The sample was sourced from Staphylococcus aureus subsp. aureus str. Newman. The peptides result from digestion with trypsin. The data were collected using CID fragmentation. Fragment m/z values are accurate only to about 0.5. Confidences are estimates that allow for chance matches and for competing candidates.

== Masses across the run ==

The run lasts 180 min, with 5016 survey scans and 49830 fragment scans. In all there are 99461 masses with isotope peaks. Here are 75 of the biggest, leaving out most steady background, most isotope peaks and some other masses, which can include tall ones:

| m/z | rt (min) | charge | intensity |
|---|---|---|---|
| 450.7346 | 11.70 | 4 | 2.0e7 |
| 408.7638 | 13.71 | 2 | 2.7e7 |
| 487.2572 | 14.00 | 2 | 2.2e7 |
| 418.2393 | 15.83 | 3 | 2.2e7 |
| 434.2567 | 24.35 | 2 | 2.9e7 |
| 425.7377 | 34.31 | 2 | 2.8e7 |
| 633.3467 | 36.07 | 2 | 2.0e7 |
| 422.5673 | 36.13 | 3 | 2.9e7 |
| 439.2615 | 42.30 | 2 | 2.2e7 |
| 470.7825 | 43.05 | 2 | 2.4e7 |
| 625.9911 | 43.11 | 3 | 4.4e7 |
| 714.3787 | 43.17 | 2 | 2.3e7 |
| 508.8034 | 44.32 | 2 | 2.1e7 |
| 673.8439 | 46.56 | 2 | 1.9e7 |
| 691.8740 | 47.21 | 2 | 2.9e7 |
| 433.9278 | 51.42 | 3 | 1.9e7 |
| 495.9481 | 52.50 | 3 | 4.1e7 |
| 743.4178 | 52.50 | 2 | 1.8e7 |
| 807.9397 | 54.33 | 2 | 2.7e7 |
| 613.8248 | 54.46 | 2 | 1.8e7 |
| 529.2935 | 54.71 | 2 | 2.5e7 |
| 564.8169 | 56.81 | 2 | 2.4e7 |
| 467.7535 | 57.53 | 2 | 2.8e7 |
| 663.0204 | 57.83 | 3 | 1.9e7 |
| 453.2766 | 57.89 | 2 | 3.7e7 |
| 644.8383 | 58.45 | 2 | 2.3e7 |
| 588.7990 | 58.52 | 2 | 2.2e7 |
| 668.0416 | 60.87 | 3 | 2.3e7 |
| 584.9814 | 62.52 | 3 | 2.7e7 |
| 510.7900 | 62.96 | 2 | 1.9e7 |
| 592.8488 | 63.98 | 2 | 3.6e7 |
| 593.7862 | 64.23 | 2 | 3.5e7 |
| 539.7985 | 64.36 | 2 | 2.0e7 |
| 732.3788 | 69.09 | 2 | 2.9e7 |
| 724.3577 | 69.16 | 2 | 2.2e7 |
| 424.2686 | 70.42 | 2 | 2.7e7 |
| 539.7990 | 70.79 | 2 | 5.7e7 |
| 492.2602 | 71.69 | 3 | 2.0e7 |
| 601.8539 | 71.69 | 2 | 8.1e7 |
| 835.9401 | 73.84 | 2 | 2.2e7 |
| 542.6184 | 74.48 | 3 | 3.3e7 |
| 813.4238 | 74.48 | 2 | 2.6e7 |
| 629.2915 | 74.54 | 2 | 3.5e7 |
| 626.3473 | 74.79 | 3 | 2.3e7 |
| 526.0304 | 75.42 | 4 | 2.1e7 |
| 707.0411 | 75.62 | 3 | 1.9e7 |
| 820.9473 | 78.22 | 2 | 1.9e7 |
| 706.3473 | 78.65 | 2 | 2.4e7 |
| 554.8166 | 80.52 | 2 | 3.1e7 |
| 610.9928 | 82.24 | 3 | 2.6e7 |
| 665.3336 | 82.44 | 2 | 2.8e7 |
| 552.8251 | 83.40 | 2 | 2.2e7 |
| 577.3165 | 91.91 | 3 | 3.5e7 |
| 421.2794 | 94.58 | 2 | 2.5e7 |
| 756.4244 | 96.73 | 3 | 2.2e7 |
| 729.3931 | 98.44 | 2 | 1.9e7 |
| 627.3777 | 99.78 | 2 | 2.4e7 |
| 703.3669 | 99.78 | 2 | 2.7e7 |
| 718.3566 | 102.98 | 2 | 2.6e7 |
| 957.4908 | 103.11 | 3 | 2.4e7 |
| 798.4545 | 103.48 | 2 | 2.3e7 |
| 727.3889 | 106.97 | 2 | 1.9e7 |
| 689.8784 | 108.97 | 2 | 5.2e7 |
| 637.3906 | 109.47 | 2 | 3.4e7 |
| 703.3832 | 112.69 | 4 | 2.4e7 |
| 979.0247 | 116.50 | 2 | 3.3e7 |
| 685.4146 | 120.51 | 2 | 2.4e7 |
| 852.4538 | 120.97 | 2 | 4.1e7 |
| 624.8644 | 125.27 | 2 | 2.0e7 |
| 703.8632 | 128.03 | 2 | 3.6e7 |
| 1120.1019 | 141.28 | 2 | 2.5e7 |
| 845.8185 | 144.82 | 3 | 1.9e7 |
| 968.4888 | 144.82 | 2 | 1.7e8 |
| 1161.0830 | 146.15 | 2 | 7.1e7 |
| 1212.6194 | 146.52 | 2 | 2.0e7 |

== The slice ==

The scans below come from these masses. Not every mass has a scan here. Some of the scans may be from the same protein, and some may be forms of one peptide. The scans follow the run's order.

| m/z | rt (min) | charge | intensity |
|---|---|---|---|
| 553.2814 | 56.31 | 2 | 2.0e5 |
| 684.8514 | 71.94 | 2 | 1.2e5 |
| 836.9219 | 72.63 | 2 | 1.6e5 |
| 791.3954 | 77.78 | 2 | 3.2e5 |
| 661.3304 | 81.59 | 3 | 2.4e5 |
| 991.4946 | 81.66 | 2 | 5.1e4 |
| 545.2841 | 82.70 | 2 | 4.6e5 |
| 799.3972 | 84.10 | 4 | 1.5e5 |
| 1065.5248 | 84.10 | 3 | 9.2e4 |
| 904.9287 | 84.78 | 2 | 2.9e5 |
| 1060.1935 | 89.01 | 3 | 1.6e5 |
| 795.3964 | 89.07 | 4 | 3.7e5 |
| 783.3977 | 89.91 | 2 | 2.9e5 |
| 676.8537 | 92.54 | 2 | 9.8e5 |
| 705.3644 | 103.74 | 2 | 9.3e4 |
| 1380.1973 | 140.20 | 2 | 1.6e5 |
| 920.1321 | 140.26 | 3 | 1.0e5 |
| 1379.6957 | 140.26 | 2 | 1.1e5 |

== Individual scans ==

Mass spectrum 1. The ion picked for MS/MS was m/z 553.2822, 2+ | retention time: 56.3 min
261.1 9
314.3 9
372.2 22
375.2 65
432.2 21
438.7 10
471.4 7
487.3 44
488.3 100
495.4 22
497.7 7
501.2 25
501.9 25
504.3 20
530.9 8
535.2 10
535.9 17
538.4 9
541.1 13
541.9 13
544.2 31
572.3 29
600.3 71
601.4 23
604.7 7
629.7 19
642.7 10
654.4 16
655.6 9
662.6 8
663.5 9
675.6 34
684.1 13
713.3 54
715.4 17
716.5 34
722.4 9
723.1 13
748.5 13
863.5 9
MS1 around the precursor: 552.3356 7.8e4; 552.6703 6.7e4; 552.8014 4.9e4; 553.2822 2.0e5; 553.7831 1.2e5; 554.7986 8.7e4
Assigned peaks:
488.3,y4
600.3,b5-H2O
375.2,y3
713.3,b6-H2O
487.3,b4-H2O
716.5,y6
544.2,precursor-H2O^2+
372.2,b3-H2O
432.2,y7^2+
863.5,y7
261.1,y2
471.4,y4-NH3
Candidates:
  ELM(+15.99)DIINNK, probability 99%

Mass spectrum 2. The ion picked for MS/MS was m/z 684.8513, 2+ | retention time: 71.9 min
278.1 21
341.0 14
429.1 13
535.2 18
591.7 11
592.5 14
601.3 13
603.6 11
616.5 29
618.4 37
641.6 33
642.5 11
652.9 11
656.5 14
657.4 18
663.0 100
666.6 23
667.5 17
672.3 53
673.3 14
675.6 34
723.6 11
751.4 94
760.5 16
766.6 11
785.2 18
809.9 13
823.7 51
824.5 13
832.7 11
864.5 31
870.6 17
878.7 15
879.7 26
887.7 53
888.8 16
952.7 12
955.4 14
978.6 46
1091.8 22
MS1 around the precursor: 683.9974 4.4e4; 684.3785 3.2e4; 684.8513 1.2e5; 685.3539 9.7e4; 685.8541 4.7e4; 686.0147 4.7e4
Assigned peaks:
751.4,y7
978.6,y9
618.4,b5
675.6,precursor-H2O^2+
864.5,y8
1091.8,y10
278.1,b2
341.0,y6^2+
601.3,b5-NH3
603.6,y11^2+
Candidates:
  YNINIASM(+15.99)TLGR, probability 99%

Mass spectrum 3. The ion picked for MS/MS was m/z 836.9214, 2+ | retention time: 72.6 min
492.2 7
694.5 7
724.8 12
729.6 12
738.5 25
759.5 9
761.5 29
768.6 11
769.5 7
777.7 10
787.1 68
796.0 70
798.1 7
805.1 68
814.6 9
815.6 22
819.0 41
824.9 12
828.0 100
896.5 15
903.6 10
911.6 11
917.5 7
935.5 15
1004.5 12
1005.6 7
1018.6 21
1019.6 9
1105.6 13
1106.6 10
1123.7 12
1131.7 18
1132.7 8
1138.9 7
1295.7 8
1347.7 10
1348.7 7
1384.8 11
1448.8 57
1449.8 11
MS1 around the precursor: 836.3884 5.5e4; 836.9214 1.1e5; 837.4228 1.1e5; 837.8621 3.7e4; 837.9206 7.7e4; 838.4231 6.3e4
Assigned peaks:
828.0,precursor-H2O^2+
1448.8,y13
738.5,y6
896.5,y8
935.5,b9
1105.6,y10-H2O
1123.7,y10
1449.8,y13 M+1
768.6,y14^2+
759.5,b7-H2O or y14-H2O^2+
917.5,b9-H2O
Candidates:
  HSPEVNLGTPSLM(+15.99)FK, probability 90%

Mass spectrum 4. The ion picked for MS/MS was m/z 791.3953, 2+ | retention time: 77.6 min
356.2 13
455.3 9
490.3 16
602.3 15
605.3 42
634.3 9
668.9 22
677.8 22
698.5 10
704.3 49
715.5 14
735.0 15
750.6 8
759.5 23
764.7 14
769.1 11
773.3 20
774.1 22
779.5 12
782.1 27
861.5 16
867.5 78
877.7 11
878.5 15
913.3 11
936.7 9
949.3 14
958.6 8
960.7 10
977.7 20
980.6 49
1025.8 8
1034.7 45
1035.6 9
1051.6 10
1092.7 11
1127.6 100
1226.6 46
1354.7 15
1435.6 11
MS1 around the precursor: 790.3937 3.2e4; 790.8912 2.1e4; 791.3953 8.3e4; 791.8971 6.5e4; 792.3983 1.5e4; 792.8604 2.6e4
Assigned peaks:
1127.6,y9
867.5,y7
980.6,y8
704.3,y6
1226.6,y10
605.3,y5
668.9,y11-H2O^2+
677.8,y11^2+
977.7,b8
861.5,b7-NH3
490.3,y4
878.5,b7
735.0,y12^2+
1354.7,y11
602.3,b5
715.5,b6
356.2,b3
1435.6,b12
1092.7,b9
455.3,b4
Candidates:
  LNQVM(+15.99)LYVDDVEK, probability 99%

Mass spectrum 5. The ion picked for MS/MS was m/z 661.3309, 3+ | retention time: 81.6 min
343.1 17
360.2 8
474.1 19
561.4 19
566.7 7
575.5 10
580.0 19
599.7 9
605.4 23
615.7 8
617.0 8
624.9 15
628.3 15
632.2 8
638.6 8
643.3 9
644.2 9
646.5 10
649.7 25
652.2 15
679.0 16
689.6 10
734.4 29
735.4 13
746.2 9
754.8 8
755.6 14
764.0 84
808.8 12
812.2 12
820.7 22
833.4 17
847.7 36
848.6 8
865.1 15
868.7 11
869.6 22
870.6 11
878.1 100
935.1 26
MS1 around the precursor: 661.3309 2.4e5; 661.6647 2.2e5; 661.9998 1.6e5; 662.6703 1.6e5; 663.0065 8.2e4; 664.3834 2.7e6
Assigned peaks:
878.1,y16^2+
764.0,y14^2+
734.4,y6
935.1,y17^2+
605.4,y5
820.7,y15^2+
474.1,y4
343.1,b3
833.4,y7
679.0,y12^2+
628.3,y11^2+
624.9,b12^2+
575.5,b11^2+
689.6,b13^2+
599.7,y10^2+
360.2,y3
Candidates:
  LNDLGLTGHDIVEMNGQR, probability 99%

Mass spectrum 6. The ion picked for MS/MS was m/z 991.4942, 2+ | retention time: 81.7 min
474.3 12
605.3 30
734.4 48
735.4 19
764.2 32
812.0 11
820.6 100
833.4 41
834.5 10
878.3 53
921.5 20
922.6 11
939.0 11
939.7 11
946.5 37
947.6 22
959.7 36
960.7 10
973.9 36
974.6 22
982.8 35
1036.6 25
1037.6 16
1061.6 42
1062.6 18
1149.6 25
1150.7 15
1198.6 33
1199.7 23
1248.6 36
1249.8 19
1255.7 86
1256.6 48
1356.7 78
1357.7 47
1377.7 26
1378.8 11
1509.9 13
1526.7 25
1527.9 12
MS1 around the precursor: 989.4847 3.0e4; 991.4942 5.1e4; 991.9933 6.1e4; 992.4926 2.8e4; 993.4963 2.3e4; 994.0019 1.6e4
Same neutral mass as scan 5, in a different charge state and at about the same time. Recurring here: scan 5's y4, y5, y6, y7, y14^2+, y15^2+ and y16^2+.
Assigned peaks:
820.6,y15^2+
1255.7,y11
1356.7,y12
878.3,y16^2+
1256.6,y11 M+1
734.4,y6
1357.7,y12 M+1
1061.6,y9
833.4,y7
946.5,y8
1248.6,b12
982.8,precursor-H2O^2+
1198.6,y10
764.2,y14^2+
605.3,y5
1377.7,b13
1149.6,b11
1036.6,b10
1526.7,y14
1199.7,y10 M+1
947.6,y8 M+1
921.5,b9
735.4,y6 M+1
1249.8,b12 M+1
1062.6,y9 M+1
1037.6,b10 M+1
1150.7,b11 M+1
474.3,y4
1527.9,y14 M+1
1378.8,b13 M+1
922.6,b9 M+1
834.5,y7 M+1
Candidates:
  LNDLGLTGHDIVEMNGQR, probability 99%

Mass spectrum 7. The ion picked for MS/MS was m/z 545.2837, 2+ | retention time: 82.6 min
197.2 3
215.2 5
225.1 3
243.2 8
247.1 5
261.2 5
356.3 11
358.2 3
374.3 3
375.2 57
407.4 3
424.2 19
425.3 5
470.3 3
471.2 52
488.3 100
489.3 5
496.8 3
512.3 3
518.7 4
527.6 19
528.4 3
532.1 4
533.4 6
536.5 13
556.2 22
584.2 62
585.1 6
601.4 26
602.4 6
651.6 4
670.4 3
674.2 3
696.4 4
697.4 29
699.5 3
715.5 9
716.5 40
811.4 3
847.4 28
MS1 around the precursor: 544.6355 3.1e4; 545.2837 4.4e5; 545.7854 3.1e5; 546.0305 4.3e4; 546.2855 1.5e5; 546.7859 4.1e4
Compared with scan 1, this peptide measures about 16.00 Da lighter. Recurring here: scan 1's y2, y3, y4 and y6. Moved by the same mass, divided by the ion's charge: scan 1's y7 to 847.4, y7^2+ to 424.2.
Assigned peaks:
488.3,y4
584.2,b5-H2O
375.2,y3
471.2,b4-H2O
716.5,y6
697.4,b6-H2O
847.4,y7
601.4,y5
424.2,y7^2+
536.5,precursor-H2O^2+
356.3,b3-H2O
715.5,b6
585.1,b5-H2O M+1
261.2,y2
215.2,a2
225.1,b2-H2O
374.3,b3
358.2,y3-NH3
811.4,b7-H2O
470.3,y4-H2O
Candidates:
  ELMDIINNK, probability 99%

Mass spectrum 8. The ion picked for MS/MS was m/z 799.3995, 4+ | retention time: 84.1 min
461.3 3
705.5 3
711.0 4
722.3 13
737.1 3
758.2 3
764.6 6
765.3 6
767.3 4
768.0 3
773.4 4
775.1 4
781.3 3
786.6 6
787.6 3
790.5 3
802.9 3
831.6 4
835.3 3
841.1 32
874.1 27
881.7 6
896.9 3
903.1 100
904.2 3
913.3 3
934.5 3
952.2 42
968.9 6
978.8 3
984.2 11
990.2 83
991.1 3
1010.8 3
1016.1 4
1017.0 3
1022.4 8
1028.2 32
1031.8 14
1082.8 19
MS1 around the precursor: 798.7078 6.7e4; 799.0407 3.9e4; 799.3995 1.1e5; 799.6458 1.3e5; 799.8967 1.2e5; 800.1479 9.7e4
Assigned peaks:
903.1,y24^3+
990.2,y26^3+
952.2,y25^3+
1028.2,y27^3+
841.1,y22^3+
874.1,y23^3+
1082.8,y19^2+
1031.8,b9
722.3,y19^3+
773.4,b7-NH3
705.5,y7
790.5,b7
934.5,y9
Candidates:
  INNFSVDLKPNQYQIVSYHNDTPGM(+15.99)VGK, probability 90%

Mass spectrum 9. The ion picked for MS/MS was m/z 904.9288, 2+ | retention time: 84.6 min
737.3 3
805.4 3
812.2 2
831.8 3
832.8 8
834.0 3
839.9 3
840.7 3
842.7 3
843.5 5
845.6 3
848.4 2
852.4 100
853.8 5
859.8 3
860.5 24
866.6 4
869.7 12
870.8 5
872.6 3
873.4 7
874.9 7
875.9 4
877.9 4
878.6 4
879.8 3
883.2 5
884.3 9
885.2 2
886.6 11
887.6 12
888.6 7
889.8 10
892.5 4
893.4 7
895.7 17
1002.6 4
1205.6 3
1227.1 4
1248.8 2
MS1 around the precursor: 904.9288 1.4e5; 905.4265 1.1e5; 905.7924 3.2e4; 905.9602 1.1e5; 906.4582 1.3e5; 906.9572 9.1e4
Assigned peaks: no ion series assigned
Candidates: unknown

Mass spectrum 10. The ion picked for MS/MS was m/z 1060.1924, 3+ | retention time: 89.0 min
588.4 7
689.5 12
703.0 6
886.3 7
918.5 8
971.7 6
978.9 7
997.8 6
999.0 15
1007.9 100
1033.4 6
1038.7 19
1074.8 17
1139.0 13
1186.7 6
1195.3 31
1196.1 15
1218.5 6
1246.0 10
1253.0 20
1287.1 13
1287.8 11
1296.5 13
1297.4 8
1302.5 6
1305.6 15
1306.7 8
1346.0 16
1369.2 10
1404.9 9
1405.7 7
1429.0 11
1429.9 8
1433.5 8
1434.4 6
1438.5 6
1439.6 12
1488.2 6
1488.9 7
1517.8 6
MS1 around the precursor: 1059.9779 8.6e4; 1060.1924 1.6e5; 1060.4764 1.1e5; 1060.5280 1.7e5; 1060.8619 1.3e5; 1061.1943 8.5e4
Compared with scan 8, the neutral mass is about 16.01 Da lighter. Moved by the same mass, divided by the ion's charge: that scan's y7 to 689.5, y9 to 918.5, y19^2+ to 1074.8.
Assigned peaks:
1195.3,y21^2+
1253.0,y22^2+
1074.8,y19^2+
1346.0,y24^2+
1305.6,y12
1139.0,y20^2+
1287.1,b22-H2O^2+
1296.5,b22^2+
689.5,y7
1246.0,b21^2+
1404.9,y13
1306.7,y12 M+1
918.5,y9
588.4,y6
1405.7,y13 M+1
1488.2,b26^2+
1302.5,y23^2+
1218.5,y11
1517.8,y14
703.0,y13^2+
Candidates:
  INNFSVDLKPNQYQIVSYHNDTPGMVGK, probability 99%

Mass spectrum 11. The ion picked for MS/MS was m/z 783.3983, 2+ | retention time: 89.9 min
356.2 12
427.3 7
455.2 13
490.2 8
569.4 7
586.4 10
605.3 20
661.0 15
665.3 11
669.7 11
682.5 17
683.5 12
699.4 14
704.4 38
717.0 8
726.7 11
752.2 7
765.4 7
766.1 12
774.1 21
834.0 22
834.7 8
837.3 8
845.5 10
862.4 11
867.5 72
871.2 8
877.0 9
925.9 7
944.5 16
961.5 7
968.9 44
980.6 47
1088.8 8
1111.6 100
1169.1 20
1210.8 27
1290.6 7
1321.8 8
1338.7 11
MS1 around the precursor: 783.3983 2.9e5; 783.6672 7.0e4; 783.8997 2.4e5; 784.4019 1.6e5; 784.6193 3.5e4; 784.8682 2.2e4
Compared with scan 4, this peptide measures about 15.99 Da lighter. The peaks in common include scan 4's b3, b4, y4, y5, y6, y7 and y8. Moved by the same mass: that scan's b5 to 586.4, b6 to 699.4, b7 to 862.4, b8 to 961.5, y9 to 1111.6.
Assigned peaks:
1111.6,y9
867.5,y7
980.6,y8
704.4,y6
1210.8,y10
605.3,y5
944.5,b8-NH3
661.0,y11-H2O^2+
699.4,b6
455.2,b4
356.2,b3
862.4,b7
1338.7,y11
586.4,b5
845.5,b7-NH3
490.2,y4
1321.8,y11-NH3
961.5,b8
1290.6,b11
569.4,b5-NH3
427.3,a4
Candidates:
  LNQVMLYVDDVEK, probability 99%

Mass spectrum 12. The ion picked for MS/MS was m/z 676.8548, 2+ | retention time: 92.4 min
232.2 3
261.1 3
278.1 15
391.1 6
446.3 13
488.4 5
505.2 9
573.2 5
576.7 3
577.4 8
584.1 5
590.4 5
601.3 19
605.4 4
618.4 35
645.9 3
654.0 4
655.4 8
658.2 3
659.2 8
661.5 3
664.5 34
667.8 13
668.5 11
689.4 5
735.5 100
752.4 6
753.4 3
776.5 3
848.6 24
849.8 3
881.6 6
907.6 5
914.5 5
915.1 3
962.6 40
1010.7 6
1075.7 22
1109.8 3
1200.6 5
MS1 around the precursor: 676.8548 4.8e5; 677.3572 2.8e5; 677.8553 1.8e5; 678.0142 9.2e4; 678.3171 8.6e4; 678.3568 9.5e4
Compared with scan 2, the neutral mass is about 15.99 Da lighter. Shared peaks include that scan's b2 and b5. Shifted by that mass: scan 2's y7 to 735.5, y8 to 848.6, y9 to 962.6, y10 to 1075.7.
Assigned peaks:
735.5,y7
962.6,y9
618.4,b5
664.5,y6
848.6,y8
1075.7,y10
601.3,b5-NH3
278.1,b2
446.3,y4
667.8,precursor-H2O^2+
505.2,b4
577.4,y5
590.4,a5
689.4,b6
488.4,b4-NH3
907.6,b8
661.5,a6
232.2,y2
776.5,b7
261.1,b2-NH3
Candidates:
  YNINIASMTLGR, probability 99%

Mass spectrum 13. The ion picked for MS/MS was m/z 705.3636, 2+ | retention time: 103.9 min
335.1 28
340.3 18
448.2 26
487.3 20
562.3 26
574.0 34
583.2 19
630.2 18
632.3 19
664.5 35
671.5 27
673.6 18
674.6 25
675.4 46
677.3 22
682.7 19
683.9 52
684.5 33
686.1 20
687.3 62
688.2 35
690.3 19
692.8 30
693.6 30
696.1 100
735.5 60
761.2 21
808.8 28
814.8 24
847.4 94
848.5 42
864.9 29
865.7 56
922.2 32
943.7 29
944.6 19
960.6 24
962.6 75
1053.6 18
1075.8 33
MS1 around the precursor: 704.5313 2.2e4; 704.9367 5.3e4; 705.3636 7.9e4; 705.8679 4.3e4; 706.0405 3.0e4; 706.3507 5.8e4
Assigned peaks:
696.1,precursor-H2O^2+
962.6,y9
735.5,y7
675.4,b5
848.5,y8
664.5,y6
1075.8,y10
335.1,b2
448.2,b3
562.3,b4
Candidates:
  (+57.02)-YNINIASMTLGR, probability 35%

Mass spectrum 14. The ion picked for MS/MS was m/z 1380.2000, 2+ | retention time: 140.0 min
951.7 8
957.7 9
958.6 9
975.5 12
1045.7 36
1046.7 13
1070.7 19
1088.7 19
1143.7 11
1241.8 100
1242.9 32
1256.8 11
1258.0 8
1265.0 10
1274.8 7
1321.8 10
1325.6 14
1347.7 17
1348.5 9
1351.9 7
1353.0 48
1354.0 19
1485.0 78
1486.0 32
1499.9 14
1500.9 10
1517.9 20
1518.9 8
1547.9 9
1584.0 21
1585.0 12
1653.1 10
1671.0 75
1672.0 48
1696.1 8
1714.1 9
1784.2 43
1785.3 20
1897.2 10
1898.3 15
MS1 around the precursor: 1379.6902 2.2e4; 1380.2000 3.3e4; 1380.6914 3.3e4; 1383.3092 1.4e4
Assigned peaks:
1241.8,y11
1485.0,y13
1671.0,y15
1672.0,y15 M+1
1784.2,y16
1045.7,y9
1242.9,y11 M+1
1486.0,y13 M+1
1584.0,y14
1785.3,y16 M+1
1517.9,b15
1070.7,b11-H2O
1088.7,b11
1898.3,y17 M+1
1499.9,b15-H2O
1046.7,y9 M+1
975.5,b10
1585.0,y14 M+1
1256.8,b13-H2O
1653.1,y15-H2O
1897.2,y17
1265.0,y24^2+
1500.9,b15-H2O M+1
958.6,y8
1714.1,b17
957.7,b10-H2O
1518.9,b15 M+1
1274.8,b13
1351.9,y12-H2O
Candidates:
  TEAGGDALM(+15.99)ILSVDQPVSNNIIDELK selected as M+1, probability 90%

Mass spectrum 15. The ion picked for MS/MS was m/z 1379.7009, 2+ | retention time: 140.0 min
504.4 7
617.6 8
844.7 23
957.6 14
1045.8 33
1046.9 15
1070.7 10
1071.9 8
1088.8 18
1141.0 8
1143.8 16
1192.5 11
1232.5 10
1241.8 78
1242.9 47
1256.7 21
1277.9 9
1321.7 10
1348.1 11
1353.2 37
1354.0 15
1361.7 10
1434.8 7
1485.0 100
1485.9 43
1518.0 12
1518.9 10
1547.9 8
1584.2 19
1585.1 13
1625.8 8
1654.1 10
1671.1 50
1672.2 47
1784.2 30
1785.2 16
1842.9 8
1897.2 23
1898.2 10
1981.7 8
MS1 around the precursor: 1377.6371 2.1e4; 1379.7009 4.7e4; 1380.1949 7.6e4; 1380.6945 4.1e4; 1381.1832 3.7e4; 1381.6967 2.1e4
Assigned peaks:
1485.0,y13
1241.8,y11
1671.1,y15
1242.9,y11 M+1
1672.2,y15 M+1
1485.9,y13 M+1
1045.8,y9
1784.2,y16
1897.2,y17
844.7,y7
1584.2,y14
1088.8,b11
1785.2,y16 M+1
1046.9,y9 M+1
957.6,b10-H2O
1585.1,y14 M+1
1518.0,b15
1518.9,b15 M+1
1654.1,y15-NH3
1070.7,b11-H2O
1898.2,y17 M+1
1071.9,b11-H2O M+1
617.6,y5
504.4,y4
Candidates:
  TEAGGDALM(+15.99)ILSVDQPVSNNIIDELK, probability 90%

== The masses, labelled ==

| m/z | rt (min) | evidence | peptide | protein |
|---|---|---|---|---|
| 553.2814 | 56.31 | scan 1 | ELM(+15.99)DIINNK | rbfA |
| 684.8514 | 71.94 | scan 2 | YNINIASM(+15.99)TLGR | serA |
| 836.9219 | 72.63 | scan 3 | HSPEVNLGTPSLM(+15.99)FK | Glyoxalase family protein (A0A0H3K8N6) |
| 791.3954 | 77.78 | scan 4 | LNQVM(+15.99)LYVDDVEK | Glyoxalase family protein (A0A0H3K8N6) |
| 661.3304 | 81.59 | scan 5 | LNDLGLTGHDIVEMNGQR | Glyoxalase family protein (A0A0H3K8N6) |
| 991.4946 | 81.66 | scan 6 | LNDLGLTGHDIVEMNGQR | Glyoxalase family protein (A0A0H3K8N6) |
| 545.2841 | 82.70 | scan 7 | ELMDIINNK | rbfA |
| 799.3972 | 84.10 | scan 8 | INNFSVDLKPNQYQIVSYHNDTPGM(+15.99)VGK | serA |
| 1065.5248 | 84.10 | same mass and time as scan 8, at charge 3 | INNFSVDLKPNQYQIVSYHNDTPGM(+15.99)VGK | serA |
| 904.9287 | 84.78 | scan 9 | no label | - |
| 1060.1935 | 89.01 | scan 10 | INNFSVDLKPNQYQIVSYHNDTPGMVGK | serA |
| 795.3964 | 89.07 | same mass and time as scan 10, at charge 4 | INNFSVDLKPNQYQIVSYHNDTPGMVGK | serA |
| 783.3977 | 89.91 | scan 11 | LNQVMLYVDDVEK | Glyoxalase family protein (A0A0H3K8N6) |
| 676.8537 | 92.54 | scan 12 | YNINIASMTLGR | serA |
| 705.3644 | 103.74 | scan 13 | (+57.02)-YNINIASMTLGR (only a guess) | serA, if the peptide is right |
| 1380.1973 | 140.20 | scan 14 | TEAGGDALM(+15.99)ILSVDQPVSNNIIDELK selected as M+1 | serA |
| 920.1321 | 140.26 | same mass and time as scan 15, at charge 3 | TEAGGDALM(+15.99)ILSVDQPVSNNIIDELK | serA |
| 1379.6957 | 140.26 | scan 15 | TEAGGDALM(+15.99)ILSVDQPVSNNIIDELK | serA |

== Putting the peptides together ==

- Scans 2, 8, 10, 12, 14 and 15: 3 peptides of D-3-phosphoglycerate dehydrogenase (serA, A0A0H3KDB7). These scans cover residues 445-472 and 480-517 of its 534 residues. Scan 13 may belong here too.
- Scans 3, 4, 5, 6 and 11: 3 peptides of Glyoxalase family protein (NWMN_1416, A0A0H3K8N6). These scans cover residues 4-16, 65-79 and 90-107 of its 123 residues.